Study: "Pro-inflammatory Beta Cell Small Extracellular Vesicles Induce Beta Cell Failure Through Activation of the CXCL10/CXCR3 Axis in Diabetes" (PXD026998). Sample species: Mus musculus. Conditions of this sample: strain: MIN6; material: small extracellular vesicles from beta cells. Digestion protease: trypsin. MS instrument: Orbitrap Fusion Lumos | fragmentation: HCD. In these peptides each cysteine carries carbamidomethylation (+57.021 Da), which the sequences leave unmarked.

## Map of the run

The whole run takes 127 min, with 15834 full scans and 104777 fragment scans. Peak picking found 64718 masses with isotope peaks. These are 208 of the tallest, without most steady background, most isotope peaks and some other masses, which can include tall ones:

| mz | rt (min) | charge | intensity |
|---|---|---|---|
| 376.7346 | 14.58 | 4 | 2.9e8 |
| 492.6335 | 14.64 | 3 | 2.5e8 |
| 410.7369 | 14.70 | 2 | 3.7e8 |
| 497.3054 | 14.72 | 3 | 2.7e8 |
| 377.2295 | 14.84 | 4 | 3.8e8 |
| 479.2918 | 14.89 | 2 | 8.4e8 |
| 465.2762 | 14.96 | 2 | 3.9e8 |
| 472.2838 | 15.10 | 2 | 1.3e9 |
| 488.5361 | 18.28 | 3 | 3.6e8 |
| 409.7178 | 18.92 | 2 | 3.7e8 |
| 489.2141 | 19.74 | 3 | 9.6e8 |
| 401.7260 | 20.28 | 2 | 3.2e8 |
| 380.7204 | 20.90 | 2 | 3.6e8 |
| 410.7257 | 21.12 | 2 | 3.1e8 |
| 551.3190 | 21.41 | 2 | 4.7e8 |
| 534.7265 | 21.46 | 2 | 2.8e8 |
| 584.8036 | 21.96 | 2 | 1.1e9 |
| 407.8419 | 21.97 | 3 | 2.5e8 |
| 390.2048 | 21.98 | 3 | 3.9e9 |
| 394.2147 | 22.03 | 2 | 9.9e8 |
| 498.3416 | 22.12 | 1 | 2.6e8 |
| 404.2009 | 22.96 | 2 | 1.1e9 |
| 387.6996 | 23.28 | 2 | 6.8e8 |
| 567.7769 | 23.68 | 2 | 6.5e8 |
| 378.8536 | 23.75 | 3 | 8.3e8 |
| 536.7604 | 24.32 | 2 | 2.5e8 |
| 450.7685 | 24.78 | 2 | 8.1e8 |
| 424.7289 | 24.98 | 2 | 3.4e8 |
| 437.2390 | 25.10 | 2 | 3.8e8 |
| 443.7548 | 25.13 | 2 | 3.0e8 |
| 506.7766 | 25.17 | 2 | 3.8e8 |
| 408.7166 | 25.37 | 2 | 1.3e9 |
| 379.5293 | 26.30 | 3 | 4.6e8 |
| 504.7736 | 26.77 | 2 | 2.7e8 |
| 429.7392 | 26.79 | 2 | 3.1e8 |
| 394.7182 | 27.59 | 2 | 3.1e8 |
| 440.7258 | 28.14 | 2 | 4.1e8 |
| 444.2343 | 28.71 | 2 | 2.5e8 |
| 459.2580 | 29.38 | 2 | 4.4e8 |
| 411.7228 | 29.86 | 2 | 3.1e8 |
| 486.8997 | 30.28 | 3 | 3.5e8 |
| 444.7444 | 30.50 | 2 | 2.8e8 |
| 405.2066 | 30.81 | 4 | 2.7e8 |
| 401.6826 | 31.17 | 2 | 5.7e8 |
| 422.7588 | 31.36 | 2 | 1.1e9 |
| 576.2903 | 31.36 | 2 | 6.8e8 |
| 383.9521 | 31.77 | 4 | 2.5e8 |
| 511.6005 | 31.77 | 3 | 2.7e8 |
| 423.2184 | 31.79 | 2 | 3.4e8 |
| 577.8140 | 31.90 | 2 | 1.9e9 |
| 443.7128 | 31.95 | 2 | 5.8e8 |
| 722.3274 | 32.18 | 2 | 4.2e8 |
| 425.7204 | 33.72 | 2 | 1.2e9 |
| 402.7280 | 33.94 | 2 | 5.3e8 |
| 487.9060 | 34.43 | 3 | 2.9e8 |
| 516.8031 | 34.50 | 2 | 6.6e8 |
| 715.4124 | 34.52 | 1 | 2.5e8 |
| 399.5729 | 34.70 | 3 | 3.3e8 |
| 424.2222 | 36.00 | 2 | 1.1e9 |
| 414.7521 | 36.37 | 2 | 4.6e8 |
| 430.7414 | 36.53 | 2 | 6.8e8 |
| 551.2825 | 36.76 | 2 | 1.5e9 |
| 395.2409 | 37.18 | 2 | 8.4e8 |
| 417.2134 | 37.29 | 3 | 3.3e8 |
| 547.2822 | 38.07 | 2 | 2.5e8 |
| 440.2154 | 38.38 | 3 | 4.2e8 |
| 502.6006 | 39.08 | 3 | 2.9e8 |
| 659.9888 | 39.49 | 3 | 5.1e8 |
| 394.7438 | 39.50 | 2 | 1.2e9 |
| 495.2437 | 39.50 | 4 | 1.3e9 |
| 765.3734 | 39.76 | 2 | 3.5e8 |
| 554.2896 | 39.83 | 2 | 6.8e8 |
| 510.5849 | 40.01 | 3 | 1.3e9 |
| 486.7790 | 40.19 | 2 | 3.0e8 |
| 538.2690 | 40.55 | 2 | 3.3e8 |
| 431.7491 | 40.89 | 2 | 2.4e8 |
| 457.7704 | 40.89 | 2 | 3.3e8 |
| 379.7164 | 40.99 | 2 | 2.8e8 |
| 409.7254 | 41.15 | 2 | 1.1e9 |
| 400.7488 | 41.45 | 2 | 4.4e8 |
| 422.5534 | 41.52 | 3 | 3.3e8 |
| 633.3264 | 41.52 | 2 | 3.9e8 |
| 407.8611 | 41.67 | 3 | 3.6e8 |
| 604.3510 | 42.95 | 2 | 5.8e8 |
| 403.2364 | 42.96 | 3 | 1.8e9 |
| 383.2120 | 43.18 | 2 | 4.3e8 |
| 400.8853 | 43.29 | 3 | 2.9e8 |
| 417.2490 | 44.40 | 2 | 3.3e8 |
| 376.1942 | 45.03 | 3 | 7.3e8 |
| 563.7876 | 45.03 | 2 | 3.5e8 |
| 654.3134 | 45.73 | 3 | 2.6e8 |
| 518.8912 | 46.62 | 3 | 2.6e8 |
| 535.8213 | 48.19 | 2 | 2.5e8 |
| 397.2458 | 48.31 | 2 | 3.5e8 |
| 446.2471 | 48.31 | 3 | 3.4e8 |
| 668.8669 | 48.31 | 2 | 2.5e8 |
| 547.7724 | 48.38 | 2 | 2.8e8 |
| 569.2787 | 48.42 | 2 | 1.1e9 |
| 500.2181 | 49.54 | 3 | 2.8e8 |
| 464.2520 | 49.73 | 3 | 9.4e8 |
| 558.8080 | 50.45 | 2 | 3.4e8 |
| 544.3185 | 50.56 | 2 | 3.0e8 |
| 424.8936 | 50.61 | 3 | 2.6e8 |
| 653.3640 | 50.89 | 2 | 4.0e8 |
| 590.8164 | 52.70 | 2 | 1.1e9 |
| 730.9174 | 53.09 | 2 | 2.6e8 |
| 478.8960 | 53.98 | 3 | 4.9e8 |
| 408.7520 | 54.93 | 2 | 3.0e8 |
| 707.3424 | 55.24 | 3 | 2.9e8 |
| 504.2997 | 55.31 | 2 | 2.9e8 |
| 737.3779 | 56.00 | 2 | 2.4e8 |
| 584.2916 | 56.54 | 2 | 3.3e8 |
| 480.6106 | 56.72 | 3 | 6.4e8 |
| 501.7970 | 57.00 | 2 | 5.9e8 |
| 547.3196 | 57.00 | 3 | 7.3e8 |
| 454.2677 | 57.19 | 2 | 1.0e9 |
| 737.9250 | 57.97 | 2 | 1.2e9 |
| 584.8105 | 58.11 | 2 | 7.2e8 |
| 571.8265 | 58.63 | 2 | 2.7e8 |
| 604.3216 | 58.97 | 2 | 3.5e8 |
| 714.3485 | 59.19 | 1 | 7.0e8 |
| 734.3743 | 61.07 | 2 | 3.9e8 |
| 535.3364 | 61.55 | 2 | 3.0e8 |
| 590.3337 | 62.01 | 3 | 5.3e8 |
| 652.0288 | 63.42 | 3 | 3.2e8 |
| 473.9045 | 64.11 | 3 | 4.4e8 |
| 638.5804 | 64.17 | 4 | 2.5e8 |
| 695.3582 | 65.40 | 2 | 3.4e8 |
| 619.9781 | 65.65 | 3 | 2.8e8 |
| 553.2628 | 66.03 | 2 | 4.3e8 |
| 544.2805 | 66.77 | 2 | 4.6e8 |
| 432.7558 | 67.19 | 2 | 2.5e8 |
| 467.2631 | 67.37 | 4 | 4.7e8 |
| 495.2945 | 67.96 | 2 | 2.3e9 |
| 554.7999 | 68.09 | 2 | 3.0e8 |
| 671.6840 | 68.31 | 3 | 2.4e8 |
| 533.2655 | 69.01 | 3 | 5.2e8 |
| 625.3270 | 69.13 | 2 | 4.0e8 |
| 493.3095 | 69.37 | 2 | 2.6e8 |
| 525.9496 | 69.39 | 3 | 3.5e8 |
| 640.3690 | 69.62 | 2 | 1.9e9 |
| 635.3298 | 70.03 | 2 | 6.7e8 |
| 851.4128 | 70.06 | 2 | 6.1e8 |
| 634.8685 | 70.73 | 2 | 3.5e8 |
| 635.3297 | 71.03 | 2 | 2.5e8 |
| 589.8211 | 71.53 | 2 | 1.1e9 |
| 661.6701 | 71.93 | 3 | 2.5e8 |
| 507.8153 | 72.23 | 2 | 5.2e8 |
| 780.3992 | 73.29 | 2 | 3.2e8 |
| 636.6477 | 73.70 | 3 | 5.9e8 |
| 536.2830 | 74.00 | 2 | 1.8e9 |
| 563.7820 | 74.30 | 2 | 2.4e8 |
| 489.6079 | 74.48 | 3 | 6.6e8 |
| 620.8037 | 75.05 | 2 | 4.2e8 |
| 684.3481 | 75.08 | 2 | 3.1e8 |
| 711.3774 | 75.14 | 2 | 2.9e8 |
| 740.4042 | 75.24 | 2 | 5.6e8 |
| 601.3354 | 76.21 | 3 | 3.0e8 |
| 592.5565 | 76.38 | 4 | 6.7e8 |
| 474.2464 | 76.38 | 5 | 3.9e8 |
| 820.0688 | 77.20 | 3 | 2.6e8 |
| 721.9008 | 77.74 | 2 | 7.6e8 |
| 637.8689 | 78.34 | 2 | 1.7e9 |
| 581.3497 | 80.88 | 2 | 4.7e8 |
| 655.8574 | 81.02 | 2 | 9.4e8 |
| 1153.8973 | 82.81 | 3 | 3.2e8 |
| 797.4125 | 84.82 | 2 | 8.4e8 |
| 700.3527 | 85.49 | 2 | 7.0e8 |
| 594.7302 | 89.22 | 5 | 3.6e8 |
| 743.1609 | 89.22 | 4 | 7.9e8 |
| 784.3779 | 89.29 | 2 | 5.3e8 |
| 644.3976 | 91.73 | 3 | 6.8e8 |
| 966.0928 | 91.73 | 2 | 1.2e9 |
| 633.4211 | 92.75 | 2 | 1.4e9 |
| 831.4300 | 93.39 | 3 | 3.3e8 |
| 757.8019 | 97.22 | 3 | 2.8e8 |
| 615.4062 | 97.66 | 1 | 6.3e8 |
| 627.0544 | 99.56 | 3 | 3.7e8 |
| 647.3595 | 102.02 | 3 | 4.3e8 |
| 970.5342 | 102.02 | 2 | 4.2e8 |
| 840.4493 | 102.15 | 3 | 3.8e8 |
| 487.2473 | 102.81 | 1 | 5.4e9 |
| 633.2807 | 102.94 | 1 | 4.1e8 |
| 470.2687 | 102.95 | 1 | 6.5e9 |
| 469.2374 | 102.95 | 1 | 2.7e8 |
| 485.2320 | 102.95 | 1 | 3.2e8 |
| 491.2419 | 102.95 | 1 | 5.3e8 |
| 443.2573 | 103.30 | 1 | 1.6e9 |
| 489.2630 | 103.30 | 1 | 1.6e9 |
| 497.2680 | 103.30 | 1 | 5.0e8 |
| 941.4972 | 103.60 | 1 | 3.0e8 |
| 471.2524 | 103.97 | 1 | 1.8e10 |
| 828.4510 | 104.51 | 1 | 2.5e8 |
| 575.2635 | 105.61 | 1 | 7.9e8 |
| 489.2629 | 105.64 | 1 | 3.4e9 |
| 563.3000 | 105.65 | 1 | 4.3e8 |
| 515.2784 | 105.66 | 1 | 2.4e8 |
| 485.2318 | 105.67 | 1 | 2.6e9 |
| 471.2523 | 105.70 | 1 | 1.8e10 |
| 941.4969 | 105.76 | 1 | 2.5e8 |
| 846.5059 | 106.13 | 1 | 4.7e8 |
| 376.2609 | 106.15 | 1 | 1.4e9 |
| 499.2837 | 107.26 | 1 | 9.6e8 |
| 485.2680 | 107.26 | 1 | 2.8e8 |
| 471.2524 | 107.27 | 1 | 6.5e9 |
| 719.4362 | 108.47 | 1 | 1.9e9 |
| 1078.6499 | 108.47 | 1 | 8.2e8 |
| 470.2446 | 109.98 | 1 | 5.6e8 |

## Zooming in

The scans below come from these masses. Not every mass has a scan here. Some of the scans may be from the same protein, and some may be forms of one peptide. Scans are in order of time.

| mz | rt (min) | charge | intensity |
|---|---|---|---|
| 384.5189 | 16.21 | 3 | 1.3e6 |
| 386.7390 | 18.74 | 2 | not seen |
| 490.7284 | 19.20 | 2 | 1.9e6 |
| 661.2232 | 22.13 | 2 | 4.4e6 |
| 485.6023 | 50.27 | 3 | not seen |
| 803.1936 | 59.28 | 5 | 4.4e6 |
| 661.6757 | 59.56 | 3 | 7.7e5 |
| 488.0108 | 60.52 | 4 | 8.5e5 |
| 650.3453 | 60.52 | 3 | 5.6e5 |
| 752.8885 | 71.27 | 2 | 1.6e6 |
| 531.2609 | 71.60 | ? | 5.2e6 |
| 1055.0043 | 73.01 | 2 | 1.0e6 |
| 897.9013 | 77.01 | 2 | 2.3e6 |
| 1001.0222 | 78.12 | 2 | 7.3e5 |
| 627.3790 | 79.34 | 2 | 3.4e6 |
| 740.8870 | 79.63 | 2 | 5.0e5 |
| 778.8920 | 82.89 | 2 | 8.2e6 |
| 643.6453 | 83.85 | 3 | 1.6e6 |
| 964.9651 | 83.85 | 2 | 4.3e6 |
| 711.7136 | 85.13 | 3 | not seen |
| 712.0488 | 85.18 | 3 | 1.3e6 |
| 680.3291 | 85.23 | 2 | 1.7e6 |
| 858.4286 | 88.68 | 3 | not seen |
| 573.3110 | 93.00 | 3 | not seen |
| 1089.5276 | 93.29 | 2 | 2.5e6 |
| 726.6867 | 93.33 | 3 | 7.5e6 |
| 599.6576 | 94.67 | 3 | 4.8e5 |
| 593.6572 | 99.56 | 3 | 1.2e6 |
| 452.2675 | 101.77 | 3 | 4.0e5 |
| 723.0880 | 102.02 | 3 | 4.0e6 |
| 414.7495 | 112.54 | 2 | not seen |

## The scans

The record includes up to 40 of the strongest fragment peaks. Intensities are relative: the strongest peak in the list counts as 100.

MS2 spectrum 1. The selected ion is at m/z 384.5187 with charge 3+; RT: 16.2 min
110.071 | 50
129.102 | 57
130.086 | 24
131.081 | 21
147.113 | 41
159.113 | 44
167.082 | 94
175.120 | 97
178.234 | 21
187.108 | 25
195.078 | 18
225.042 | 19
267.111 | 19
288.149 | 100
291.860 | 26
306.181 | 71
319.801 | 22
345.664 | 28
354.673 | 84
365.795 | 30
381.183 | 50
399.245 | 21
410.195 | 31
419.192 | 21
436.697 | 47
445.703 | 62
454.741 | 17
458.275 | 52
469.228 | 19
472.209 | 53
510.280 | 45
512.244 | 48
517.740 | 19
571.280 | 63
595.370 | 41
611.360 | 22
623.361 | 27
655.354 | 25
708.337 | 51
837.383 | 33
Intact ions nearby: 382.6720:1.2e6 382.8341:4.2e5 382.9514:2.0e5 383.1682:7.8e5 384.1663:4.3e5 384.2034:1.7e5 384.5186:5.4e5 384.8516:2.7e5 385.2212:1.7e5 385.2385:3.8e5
Likeliest peptide: GASVEHVCHR, 0.99
Protein: Developmentally-regulated GTP-binding protein 2 (Drg2, Q9QXB9)
Peak assignments:
175.120	y1
472.209	y3
571.280	y4
708.337	y5
354.673	y5++
837.383	y6
419.192	y6++
512.244	y8++
110.071	imm. H

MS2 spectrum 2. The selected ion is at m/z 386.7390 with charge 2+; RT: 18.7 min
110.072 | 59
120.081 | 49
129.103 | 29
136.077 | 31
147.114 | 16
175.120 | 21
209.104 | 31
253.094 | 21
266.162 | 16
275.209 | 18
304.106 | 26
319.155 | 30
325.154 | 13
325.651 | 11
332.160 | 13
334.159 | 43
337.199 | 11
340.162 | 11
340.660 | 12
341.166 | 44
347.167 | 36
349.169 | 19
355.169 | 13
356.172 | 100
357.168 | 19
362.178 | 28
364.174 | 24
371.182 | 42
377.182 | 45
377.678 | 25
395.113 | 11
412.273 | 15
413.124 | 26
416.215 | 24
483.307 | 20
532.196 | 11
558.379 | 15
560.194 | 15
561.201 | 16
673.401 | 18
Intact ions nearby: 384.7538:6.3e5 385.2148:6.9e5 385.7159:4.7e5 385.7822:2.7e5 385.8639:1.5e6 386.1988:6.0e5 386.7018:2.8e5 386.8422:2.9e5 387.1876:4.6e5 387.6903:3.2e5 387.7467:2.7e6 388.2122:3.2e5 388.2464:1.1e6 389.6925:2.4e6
Likeliest peptide: VDAAIRK, 0.90
Protein: Stalled ribosome sensor GCN1 (Gcn1, E9PVA8)
Peak assignments:
147.114	y1
558.379	y5
673.401	y6
337.199	y6++
129.103	y1-H2O

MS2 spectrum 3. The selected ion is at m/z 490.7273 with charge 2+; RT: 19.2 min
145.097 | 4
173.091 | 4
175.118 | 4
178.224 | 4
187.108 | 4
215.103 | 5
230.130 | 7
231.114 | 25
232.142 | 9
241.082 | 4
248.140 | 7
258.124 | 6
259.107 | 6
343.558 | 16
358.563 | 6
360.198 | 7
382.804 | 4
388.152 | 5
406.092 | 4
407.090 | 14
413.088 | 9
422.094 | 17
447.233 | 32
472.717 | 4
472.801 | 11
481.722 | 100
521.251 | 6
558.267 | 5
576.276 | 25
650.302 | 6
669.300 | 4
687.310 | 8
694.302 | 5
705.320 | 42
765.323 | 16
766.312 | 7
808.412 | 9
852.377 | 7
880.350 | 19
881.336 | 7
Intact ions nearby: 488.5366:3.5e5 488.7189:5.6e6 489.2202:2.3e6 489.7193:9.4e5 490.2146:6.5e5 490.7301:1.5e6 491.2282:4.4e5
Likeliest peptide: QFEESQGR, 0.99
Peak assignments:
175.118	y1
232.142	y2
360.198	y3
447.233	y4
576.276	y5
705.320	y6
558.267	y5-H2O
687.310	y6-H2O
258.124	b2-H2O
259.107	b2-NH3
388.152	b3-NH3
248.140	a2
481.722	p-H2O++

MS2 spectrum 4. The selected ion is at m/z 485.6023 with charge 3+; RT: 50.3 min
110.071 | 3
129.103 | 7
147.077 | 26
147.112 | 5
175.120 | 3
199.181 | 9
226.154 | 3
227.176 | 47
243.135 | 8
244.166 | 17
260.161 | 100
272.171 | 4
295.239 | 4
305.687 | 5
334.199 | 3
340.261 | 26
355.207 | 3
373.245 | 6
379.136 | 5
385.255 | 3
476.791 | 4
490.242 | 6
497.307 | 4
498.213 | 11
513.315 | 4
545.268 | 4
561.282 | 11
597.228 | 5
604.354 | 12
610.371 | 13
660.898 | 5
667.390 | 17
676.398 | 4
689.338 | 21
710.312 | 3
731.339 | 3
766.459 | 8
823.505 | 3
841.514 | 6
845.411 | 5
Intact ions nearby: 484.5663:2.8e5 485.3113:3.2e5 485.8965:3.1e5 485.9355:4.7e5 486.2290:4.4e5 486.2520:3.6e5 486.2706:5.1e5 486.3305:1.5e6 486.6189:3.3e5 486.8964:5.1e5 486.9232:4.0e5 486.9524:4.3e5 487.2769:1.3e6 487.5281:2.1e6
Likeliest peptide: RFDAAQVGPQIPR, 0.99
Protein: F-box/LRR-repeat protein 15 (Fbxl15, Q91W61)
Peak assignments:
175.120	y1
272.171	y2
385.255	y3
513.315	y4
610.371	y5
305.687	y5++
667.390	y6
334.199	y6++
766.459	y7
490.242	b4
561.282	b5
689.338	b6

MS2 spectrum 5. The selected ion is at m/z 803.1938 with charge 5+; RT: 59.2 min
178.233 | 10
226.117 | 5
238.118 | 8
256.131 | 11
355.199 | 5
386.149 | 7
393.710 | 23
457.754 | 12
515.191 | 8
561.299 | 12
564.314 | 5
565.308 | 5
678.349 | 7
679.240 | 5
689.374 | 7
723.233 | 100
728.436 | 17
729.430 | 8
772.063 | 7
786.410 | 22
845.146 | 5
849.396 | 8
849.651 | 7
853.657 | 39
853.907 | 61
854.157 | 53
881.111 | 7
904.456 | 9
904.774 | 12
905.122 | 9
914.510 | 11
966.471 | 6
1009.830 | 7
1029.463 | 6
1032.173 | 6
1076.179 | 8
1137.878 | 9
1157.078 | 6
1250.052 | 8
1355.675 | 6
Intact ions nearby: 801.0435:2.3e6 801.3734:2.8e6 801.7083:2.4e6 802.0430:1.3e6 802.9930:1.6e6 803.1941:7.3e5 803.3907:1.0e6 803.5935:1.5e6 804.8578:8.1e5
Likeliest peptide: no peptide assigned

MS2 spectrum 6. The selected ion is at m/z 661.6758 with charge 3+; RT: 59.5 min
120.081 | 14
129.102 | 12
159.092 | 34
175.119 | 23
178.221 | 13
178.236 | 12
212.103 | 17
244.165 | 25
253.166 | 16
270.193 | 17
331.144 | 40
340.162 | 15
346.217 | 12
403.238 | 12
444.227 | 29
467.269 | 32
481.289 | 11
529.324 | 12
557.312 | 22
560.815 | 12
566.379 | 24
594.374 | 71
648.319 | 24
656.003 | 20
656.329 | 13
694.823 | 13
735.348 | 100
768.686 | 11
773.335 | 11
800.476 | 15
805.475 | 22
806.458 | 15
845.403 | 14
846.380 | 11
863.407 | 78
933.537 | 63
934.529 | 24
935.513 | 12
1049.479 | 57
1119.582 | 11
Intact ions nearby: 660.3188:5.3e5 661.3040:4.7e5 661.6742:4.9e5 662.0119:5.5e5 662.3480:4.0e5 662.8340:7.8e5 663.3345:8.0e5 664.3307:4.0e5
Likeliest peptide: LRPNLPNQWQSCEALR selected as M+1, 0.99
Protein: Activin receptor type-1C (Acvr1c, Q8K348)
Peak assignments:
175.119	y1
648.319	y5
735.348	y6
863.407	y7
1049.479	y8
694.823	y11++
270.193	b2
481.289	b4
594.374	b5
346.217	b6++
805.475	b7
403.238	b7++
933.537	b8
467.269	b8++
845.403	y7-H2O
846.380	y7-NH3
253.166	b2-NH3
566.379	a5
212.103	PN internal
340.162	PNQ internal
159.092	imm. W

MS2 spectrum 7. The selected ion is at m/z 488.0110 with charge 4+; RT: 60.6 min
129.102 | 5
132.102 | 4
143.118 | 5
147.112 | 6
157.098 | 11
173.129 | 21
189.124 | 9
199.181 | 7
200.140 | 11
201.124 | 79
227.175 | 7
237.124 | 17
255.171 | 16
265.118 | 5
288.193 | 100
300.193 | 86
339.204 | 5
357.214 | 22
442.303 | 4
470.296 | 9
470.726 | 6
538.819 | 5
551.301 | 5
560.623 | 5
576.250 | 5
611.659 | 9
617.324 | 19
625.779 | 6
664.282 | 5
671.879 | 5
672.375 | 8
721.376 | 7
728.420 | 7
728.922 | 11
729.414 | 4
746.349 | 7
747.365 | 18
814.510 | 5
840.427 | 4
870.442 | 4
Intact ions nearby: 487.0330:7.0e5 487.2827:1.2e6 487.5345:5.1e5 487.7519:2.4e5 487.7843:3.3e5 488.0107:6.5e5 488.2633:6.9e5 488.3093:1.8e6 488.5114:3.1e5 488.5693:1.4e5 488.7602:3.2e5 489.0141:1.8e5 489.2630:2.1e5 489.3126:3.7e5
Likeliest peptide: VGLTHTMEHEDVIQIVK, 0.90
Protein: Developmentally-regulated GTP-binding protein 2 (Drg2, Q9QXB9)
Peak assignments:
147.112	y1
814.510	y7
721.376	y12++
840.427	y14++
560.623	y14+++
617.324	y16+++
157.098	b2
625.779	b11++
470.296	y4-NH3
129.102	a2

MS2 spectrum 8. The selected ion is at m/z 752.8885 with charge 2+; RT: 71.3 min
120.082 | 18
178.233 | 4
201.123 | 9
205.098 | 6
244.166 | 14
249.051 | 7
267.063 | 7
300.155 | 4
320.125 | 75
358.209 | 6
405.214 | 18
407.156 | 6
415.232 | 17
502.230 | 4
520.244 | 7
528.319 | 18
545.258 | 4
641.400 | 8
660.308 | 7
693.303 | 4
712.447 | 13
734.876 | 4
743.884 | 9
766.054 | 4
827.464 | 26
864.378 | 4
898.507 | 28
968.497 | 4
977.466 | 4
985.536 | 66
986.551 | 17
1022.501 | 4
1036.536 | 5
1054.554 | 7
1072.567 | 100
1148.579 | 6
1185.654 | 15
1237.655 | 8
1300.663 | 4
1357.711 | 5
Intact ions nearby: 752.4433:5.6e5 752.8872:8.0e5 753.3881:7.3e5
Likeliest peptide: FGDLSSADAILGNPK, 0.99
Peak assignments:
244.166	y2
358.209	y3
415.232	y4
528.319	y5
641.400	y6
712.447	y7
827.464	y8
898.507	y9
985.536	y10
1072.567	y11
1185.654	y12
1300.663	y13
1357.711	y14
205.098	b2
320.125	b3
520.244	b5
864.378	b9
977.466	b10
968.497	y10-NH3
1054.554	y11-H2O
502.230	b5-H2O
660.308	b7-H2O
743.884	p-H2O++
201.123	LS internal
300.155	DAI internal
120.082	imm. F

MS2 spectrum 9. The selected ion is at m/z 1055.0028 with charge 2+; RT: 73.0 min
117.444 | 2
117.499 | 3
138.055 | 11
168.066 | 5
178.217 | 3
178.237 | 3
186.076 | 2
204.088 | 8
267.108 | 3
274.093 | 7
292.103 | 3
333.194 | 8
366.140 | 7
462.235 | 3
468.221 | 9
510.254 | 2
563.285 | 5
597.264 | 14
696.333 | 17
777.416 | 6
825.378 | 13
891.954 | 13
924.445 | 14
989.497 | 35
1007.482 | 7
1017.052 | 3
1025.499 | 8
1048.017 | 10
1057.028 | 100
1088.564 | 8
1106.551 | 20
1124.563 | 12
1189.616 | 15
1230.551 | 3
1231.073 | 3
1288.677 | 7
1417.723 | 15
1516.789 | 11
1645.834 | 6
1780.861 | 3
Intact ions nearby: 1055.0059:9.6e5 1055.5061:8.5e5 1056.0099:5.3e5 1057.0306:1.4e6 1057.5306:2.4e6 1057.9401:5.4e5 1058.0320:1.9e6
Likeliest peptide: STGVAEM(+15.99)EVTVPDTITEWK, 0.90
Protein: Alpha-2-macroglobulin-P (A2m, Q6GQT1)
Peak assignments:
333.194	y2
462.235	y3
563.285	y4
777.416	y6
989.497	y8
1088.564	y9
1189.616	y10
1288.677	y11
1417.723	y12

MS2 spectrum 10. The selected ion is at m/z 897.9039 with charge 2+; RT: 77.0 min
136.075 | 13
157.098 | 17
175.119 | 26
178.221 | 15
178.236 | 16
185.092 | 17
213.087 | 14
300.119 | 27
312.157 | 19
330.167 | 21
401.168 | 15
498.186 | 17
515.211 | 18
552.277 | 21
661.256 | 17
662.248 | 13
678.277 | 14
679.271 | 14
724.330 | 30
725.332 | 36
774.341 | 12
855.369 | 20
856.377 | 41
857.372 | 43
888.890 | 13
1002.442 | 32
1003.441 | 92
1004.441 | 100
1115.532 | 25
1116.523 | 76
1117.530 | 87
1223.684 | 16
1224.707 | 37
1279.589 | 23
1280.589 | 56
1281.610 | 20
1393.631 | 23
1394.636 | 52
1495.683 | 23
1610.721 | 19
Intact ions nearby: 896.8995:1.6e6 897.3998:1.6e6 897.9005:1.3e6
Likeliest peptide: unassigned

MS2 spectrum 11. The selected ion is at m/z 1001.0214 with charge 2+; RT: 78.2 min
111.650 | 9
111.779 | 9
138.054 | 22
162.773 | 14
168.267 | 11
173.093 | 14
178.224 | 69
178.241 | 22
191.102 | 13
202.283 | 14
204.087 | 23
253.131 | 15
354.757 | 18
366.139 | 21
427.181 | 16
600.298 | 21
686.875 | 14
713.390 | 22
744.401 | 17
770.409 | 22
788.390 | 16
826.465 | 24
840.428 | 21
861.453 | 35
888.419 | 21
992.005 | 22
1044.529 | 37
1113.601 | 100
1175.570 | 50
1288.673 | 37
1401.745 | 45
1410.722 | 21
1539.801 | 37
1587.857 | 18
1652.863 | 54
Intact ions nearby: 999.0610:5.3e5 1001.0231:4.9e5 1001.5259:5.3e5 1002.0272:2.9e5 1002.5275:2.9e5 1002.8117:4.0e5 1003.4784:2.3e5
Likeliest peptide: AVDQSVLLMRPEAELSAAT, 0.99
Peak assignments:
191.102	y2
888.419	y9
1044.529	y10
1175.570	y11
1288.673	y12
1401.745	y13
1587.857	y15
600.298	b6
713.390	b7
826.465	b8
1113.601	b10
1410.722	b13
1539.801	b14
770.409	b14++
1652.863	b15
173.093	y2-H2O
861.453	b16-H2O++
992.005	p-H2O++
427.181	PEAE internal

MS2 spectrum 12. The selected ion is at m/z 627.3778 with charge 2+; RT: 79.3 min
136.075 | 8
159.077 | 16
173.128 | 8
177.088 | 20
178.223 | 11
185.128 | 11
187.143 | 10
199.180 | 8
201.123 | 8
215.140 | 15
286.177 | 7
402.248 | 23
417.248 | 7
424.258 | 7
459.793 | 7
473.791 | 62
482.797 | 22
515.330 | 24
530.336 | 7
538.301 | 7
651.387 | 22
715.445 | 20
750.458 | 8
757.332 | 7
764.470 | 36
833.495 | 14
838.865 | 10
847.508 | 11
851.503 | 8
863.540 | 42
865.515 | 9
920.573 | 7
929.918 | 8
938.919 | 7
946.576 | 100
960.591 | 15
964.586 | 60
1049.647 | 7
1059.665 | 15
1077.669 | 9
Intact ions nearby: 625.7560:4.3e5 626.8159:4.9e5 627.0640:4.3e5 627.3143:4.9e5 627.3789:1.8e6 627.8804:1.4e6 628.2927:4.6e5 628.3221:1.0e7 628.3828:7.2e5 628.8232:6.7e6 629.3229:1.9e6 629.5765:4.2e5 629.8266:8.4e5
Likeliest peptide: LLSHSLLVTLAS, 0.99
Peak assignments:
177.088	y2
538.301	b5
651.387	b6
764.470	b7
863.540	b8
964.586	b9
482.797	b9++
1077.669	b10
159.077	y2-H2O
946.576	b9-H2O
473.791	b9-H2O++
1059.665	b10-H2O
530.336	b10-H2O++
199.180	a2
173.128	LS-CO internal
185.128	LA internal
201.123	LS internal
215.140	TL internal
286.177	TLA internal

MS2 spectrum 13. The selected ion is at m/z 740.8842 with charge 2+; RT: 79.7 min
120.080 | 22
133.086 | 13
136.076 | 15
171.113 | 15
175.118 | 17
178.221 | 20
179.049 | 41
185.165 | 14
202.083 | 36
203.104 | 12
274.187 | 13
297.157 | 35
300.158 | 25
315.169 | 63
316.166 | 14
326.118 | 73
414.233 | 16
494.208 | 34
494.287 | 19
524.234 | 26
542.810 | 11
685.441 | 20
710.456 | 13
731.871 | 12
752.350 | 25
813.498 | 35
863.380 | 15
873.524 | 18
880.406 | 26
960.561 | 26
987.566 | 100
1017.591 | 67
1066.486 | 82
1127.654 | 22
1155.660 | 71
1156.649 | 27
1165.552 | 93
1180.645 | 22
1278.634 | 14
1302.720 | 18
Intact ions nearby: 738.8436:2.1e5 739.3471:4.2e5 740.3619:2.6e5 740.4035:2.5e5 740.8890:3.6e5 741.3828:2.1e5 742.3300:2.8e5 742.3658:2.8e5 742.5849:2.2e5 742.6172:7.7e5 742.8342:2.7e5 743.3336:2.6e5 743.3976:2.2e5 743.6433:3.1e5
Likeliest peptide: VRVELLYNPAFC, 0.99
Peak assignments:
179.049	y1
326.118	y2
494.208	y4
710.456	b6
873.524	b7
987.566	b8
494.287	b8++
542.810	b9++
1155.660	b10
1302.720	b11
1127.654	a10
316.166	PAF internal
120.080	imm. F
136.076	imm. Y

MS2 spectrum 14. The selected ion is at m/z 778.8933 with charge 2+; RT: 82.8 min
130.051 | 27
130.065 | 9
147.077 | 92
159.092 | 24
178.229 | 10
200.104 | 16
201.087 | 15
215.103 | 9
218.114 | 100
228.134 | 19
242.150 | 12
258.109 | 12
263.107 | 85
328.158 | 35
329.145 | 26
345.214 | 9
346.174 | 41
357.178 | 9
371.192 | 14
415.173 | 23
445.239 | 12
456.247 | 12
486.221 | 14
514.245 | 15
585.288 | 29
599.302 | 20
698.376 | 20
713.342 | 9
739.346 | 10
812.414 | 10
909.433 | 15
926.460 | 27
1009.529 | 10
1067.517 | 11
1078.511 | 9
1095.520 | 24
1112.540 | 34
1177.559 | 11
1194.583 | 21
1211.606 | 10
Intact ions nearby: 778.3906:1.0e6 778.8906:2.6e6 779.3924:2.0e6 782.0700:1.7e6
Likeliest peptide: VDLQEINNWVQAQ, 0.99
Peak assignments:
147.077	y1
218.114	y2
346.174	y3
445.239	y4
215.103	b2
456.247	b4
585.288	b5
698.376	b6
812.414	b7
926.460	b8
1112.540	b9
1211.606	b10
130.051	y1-NH3
200.104	y2-H2O
201.087	y2-NH3
329.145	y3-NH3
909.433	b8-NH3
1095.520	b9-NH3
1194.583	b10-NH3
228.134	IN internal
242.150	LQ internal
258.109	QE internal
357.178	DLQ internal
371.192	LQE internal
415.173	NNW internal
486.221	DLQE internal
514.245	NNWV internal
159.092	imm. W

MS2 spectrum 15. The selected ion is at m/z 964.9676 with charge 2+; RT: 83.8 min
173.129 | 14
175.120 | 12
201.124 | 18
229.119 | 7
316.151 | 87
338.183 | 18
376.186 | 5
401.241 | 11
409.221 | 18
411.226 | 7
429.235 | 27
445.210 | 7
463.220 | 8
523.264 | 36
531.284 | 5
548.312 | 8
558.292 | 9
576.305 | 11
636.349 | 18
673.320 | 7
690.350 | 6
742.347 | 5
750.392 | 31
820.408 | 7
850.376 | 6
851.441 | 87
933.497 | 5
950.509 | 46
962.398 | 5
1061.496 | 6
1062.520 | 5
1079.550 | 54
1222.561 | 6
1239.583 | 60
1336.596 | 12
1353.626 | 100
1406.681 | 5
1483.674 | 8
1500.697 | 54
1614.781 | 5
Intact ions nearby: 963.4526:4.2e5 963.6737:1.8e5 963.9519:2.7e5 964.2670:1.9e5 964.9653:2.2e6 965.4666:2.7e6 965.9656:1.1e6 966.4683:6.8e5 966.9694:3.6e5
Likeliest peptide: SLDLFNCEVTNLNAYR, 0.99
Protein: Acidic leucine-rich nuclear phosphoprotein 32 family member A (Anp32a, O35381)
Peak assignments:
175.120	y1
338.183	y2
409.221	y3
523.264	y4
636.349	y5
750.392	y6
851.441	y7
950.509	y8
1079.550	y9
1239.583	y10
1353.626	y11
1500.697	y12
201.124	b2
316.151	b3
429.235	b4
576.305	b5
690.350	b6
850.376	b7
1062.520	y9-NH3
1222.561	y10-NH3
1336.596	y11-NH3
1483.674	y12-NH3
411.226	b4-H2O
558.292	b5-H2O
673.320	b6-NH3
962.398	b8-NH3
173.129	a2
401.241	a4
548.312	a5
229.119	LD internal
376.186	DLF internal

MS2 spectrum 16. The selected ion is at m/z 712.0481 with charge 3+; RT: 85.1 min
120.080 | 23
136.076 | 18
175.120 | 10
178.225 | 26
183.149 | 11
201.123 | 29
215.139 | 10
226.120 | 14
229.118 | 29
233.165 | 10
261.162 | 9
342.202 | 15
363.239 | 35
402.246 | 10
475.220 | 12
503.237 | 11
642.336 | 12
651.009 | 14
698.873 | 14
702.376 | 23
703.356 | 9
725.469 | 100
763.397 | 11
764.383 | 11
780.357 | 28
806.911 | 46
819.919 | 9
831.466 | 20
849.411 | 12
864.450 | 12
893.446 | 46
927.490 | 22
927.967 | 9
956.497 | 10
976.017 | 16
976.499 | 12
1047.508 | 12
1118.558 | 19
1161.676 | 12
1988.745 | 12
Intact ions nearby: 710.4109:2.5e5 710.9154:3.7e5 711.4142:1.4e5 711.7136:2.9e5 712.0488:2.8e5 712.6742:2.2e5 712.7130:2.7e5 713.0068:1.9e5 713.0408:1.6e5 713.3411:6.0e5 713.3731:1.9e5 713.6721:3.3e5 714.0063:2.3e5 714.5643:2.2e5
Likeliest peptide: DLIYDATASGSGSGLPLLVQR selected as M+1, 0.90
Protein: Activin receptor type-1C (Acvr1c, Q8K348)
Peak assignments:
175.120	y1
402.246	y3
725.469	y6
363.239	y6++
229.118	b2
342.202	b3
201.123	a2
136.076	imm. Y

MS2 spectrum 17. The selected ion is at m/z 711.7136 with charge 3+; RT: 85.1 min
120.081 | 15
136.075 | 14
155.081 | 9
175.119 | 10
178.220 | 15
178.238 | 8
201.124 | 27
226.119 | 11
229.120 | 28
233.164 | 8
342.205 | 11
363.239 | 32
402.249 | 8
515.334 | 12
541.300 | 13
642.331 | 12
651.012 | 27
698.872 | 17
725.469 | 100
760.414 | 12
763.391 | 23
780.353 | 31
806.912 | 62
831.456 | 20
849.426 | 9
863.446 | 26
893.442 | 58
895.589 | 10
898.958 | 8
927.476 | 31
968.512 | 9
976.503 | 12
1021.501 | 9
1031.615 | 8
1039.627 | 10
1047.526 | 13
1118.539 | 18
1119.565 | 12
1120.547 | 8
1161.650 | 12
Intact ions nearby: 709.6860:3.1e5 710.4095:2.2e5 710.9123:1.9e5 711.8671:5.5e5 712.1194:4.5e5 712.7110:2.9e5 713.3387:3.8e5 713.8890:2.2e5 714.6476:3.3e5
Likeliest peptide: DLIYDATASGSGSGLPLLVQR, 0.90
Protein: Activin receptor type-1C (Acvr1c, Q8K348)
Peak assignments:
175.119	y1
402.249	y3
515.334	y4
725.469	y6
363.239	y6++
895.589	y8
1039.627	y10
229.120	b2
342.205	b3
201.124	a2
136.075	imm. Y

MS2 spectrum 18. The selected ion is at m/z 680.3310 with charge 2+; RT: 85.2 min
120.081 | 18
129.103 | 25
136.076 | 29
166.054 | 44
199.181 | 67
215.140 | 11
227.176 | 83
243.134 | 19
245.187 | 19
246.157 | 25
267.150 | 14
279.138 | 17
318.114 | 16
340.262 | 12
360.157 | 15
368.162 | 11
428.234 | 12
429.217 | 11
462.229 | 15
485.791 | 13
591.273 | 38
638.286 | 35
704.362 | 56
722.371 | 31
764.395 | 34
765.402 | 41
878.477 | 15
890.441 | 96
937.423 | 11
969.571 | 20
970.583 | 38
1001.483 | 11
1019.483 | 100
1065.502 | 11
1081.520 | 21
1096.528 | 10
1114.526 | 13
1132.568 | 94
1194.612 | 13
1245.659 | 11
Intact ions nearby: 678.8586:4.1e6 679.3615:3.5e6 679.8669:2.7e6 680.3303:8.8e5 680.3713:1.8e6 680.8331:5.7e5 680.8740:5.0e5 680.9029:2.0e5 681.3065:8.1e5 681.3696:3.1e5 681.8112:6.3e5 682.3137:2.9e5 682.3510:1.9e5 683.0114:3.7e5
Likeliest peptide: FFKPAMPFDLM(+15.99), 0.99
Peak assignments:
166.054	y1
279.138	y2
638.286	y5
937.423	y8
722.371	b6
1081.520	b9
1194.612	b10
215.140	y2-CH4SO
704.362	b6-H2O
267.150	a2
360.157	PFD internal
428.234	KPAM internal
120.081	imm. F

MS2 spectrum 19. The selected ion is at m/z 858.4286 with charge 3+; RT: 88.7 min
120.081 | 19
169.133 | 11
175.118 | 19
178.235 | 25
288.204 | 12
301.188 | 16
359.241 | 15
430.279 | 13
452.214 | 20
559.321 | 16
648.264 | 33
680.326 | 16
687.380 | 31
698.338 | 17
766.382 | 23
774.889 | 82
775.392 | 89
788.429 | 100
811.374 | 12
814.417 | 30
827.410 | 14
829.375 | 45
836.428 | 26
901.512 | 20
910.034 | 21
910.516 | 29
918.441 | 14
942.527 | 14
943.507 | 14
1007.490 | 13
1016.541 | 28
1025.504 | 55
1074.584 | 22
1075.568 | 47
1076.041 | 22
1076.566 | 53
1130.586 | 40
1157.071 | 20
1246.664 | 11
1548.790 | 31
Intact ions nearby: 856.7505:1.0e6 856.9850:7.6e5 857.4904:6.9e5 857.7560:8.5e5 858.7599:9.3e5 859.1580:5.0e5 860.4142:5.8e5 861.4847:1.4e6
Likeliest peptide: ESGPVLDMPVPSSFNDITQEAALR, 0.99
Protein: Beta-glucuronidase (Gusb, P12265)
Peak assignments:
175.118	y1
288.204	y2
359.241	y3
430.279	y4
559.321	y5
687.380	y6
788.429	y7
901.512	y8
1016.541	y9
1130.586	y10
774.889	y14++
698.338	b7
829.375	b8
1025.504	b10
766.382	y14-NH3++
452.214	b5-H2O
680.326	b7-H2O
811.374	b8-H2O
1007.490	b10-H2O
648.264	PSSFND internal
120.081	imm. F
775.392	y14++ isotope

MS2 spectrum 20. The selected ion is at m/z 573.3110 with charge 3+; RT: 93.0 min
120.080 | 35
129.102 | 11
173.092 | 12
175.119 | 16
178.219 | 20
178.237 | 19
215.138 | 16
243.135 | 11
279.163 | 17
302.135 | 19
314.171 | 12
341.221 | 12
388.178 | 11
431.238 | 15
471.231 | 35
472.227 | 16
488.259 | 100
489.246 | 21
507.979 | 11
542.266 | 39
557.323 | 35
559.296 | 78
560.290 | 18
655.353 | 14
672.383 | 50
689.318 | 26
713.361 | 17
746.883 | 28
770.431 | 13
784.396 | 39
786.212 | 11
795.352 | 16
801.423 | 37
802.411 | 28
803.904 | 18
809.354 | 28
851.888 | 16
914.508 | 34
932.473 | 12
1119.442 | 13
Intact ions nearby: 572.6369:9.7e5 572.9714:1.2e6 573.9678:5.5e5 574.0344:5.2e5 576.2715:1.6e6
Likeliest peptide: no peptide assigned

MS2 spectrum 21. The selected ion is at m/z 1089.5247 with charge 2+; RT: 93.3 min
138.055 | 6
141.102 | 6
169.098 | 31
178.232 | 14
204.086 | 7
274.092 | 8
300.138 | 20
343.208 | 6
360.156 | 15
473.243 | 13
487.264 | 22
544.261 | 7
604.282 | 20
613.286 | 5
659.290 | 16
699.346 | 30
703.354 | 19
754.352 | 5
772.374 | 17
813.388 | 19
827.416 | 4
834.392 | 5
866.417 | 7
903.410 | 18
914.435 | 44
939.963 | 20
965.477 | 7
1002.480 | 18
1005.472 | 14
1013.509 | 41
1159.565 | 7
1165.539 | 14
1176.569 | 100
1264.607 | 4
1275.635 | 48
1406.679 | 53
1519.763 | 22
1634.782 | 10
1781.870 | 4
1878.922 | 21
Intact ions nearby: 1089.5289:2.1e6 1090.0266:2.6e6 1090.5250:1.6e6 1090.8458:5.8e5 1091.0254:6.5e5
Likeliest peptide: PAMPFDLMVYVTNPDGSPAR, 0.99
Peak assignments:
343.208	y3
487.264	y5
699.346	y7
813.388	y8
914.435	y9
1013.509	y10
1176.569	y11
1275.635	y12
1406.679	y13
1519.763	y14
1634.782	y15
1781.870	y16
1878.922	y17
939.963	y17++
1005.472	y18++
169.098	b2
300.138	b3
544.261	b5
659.290	b6
772.374	b7
903.410	b8
1002.480	b9
1165.539	b10
1264.607	b11
754.352	b7-H2O
141.102	a2
360.156	PFD internal
473.243	PFDL internal
604.282	PFDLM internal
703.354	PFDLMV internal

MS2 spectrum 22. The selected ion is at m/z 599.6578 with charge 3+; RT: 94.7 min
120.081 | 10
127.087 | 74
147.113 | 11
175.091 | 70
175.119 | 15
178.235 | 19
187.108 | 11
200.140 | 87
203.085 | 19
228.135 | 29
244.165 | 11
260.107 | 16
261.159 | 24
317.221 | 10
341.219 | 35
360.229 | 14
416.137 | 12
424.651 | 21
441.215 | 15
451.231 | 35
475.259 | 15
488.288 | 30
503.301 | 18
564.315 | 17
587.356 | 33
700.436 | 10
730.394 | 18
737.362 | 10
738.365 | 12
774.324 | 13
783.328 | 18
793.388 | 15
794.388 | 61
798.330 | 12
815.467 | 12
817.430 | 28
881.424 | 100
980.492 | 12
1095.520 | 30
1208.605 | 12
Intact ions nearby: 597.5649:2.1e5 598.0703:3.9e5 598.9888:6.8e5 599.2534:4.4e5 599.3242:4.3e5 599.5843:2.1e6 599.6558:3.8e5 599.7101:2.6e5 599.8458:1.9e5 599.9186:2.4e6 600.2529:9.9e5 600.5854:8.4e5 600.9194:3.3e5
Likeliest peptide: NILFVIDVSGSM(+15.99)WGIK selected as M+2, 0.99
Peak assignments:
147.113	y1
317.221	y3
503.301	y4
737.362	y6
794.388	y7
881.424	y8
441.215	y8++
980.492	y9
1095.520	y10
1208.605	y11
228.135	b2
341.219	b3
488.288	b4
587.356	b5
700.436	b6
815.467	b7
730.394	y7-CH4SO
200.140	a2
187.108	VS internal
261.159	LF internal
360.229	LFV internal
475.259	FVID internal
120.081	imm. F
738.365	y6 isotope

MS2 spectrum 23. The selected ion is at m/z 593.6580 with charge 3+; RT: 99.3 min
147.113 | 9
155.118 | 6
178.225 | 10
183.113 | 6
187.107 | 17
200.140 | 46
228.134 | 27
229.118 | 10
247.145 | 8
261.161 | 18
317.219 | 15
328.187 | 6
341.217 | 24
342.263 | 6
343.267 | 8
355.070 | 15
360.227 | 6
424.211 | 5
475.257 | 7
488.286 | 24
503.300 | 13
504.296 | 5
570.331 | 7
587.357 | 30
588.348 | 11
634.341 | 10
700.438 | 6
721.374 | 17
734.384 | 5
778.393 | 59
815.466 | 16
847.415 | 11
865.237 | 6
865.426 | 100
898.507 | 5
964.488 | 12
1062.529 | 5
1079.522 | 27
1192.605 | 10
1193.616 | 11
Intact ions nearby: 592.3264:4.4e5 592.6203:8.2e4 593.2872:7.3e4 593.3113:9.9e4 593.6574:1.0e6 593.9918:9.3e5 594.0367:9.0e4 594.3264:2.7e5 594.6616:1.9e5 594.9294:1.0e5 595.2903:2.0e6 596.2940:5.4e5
Likeliest peptide: NILFVIDVSGSMWGIK, 0.99
Peak assignments:
147.113	y1
317.219	y3
503.300	y4
634.341	y5
721.374	y6
778.393	y7
865.426	y8
964.488	y9
1079.522	y10
1192.605	y11
228.134	b2
341.217	b3
488.286	b4
587.357	b5
700.438	b6
815.466	b7
847.415	y8-H2O
424.211	y8-H2O++
570.331	b5-NH3
200.140	a2
187.107	VS internal
229.118	ID internal
247.145	FV internal
261.161	LF internal
328.187	VID internal
360.227	LFV internal
475.257	FVID internal
1193.616	y11 isotope

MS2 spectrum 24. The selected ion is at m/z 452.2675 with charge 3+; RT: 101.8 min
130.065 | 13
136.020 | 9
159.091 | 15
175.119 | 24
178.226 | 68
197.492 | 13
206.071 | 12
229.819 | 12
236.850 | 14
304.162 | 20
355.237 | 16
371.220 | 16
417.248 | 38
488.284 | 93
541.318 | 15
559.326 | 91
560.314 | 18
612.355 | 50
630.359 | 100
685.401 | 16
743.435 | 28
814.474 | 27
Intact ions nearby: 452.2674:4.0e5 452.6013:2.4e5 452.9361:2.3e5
Likeliest peptide: AGLLWALAAALER, 0.99
Protein: Aldehyde dehydrogenase family 16 member A1 (Aldh16a1, Q571I9)
Peak assignments:
175.119	y1
304.162	y2
417.248	y3
488.284	y4
559.326	y5
630.359	y6
743.435	y7
814.474	y8
355.237	b4
541.318	b5
612.355	b6
159.091	imm. W

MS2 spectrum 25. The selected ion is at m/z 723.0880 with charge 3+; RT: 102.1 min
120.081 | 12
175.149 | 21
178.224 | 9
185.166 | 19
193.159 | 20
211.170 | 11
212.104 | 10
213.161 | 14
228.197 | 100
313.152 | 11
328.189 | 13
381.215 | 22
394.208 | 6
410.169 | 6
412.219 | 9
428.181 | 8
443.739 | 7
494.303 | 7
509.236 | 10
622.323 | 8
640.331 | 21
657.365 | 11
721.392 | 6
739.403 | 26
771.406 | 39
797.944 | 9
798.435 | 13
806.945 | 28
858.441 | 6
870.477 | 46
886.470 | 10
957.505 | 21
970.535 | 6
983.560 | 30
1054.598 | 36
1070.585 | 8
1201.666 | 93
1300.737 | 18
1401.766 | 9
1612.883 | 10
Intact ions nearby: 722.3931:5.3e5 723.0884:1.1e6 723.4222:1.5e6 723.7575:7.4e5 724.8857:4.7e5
Likeliest peptide: VKVLDPNTVFALVNYISFK, 0.90
Peak assignments:
381.215	y3
494.303	y4
657.365	y5
771.406	y6
870.477	y7
983.560	y8
1054.598	y9
1201.666	y10
1300.737	y11
1612.883	y14
806.945	y14++
970.535	y17++
640.331	y5-NH3
797.944	y14-H2O++
798.435	y14-NH3++
185.166	VL-CO internal
212.104	PN internal
213.161	VL internal
313.152	PNT internal
328.189	VLD internal
412.219	PNTV internal
428.181	DPNT internal
120.081	imm. F

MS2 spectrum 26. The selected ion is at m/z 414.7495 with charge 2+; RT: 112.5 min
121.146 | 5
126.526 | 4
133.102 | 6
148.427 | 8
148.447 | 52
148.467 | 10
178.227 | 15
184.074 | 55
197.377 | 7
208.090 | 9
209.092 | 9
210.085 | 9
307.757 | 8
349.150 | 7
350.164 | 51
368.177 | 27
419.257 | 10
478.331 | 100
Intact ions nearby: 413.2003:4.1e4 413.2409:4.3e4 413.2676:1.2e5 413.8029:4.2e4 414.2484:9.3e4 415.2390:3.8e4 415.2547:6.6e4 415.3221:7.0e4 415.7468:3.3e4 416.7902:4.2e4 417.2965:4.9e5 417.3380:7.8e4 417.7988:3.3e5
Likeliest peptide: no confident match

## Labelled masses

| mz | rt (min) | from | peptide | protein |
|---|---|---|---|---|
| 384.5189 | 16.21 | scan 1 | GASVEHVCHR | Drg2 |
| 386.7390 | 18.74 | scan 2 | VDAAIRK | Gcn1 |
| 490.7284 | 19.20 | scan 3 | QFEESQGR | - |
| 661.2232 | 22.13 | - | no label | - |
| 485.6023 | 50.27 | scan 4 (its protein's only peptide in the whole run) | RFDAAQVGPQIPR | Fbxl15 (rests on one peptide) |
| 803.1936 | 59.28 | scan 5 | no label | - |
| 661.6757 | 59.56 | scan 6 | LRPNLPNQWQSCEALR selected as M+1 | Acvr1c |
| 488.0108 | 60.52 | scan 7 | VGLTHTMEHEDVIQIVK | Drg2 |
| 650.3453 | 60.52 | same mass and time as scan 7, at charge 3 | VGLTHTMEHEDVIQIVK | Drg2 |
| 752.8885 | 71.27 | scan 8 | FGDLSSADAILGNPK | - |
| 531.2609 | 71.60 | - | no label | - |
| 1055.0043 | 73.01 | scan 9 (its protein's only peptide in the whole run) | STGVAEM(+15.99)EVTVPDTITEWK | A2m (rests on one peptide) |
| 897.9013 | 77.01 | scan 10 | no label | - |
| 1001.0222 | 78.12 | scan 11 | AVDQSVLLMRPEAELSAAT | - |
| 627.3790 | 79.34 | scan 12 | LLSHSLLVTLAS | - |
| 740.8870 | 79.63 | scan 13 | VRVELLYNPAFC | - |
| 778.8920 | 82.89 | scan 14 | VDLQEINNWVQAQ | - |
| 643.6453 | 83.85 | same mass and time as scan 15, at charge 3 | SLDLFNCEVTNLNAYR | Anp32a |
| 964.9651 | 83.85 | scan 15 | SLDLFNCEVTNLNAYR | Anp32a |
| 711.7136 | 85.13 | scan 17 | DLIYDATASGSGSGLPLLVQR | Acvr1c |
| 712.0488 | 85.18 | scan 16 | DLIYDATASGSGSGLPLLVQR selected as M+1 | Acvr1c |
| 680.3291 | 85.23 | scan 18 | FFKPAMPFDLM(+15.99) | - |
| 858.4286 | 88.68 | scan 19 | ESGPVLDMPVPSSFNDITQEAALR | Gusb |
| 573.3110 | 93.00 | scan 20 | no label | - |
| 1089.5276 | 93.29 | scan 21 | PAMPFDLMVYVTNPDGSPAR | - |
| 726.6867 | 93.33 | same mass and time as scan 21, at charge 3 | PAMPFDLMVYVTNPDGSPAR | - |
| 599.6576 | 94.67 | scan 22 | NILFVIDVSGSM(+15.99)WGIK selected as M+2 | - |
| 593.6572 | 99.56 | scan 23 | NILFVIDVSGSMWGIK | - |
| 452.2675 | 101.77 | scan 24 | AGLLWALAAALER | Aldh16a1 |
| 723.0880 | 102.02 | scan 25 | VKVLDPNTVFALVNYISFK | - |
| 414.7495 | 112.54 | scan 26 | no label | - |

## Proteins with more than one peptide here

- Scans 1 and 7: 2 peptides of Developmentally-regulated GTP-binding protein 2 (Drg2, Q9QXB9). These scans cover residues 312-321 and 347-363 of its 364 residues.
- Scans 6, 16 and 17: 2 peptides of Activin receptor type-1C (Acvr1c, Q8K348). These scans cover residues 169-189 and 440-455 of its 493 residues.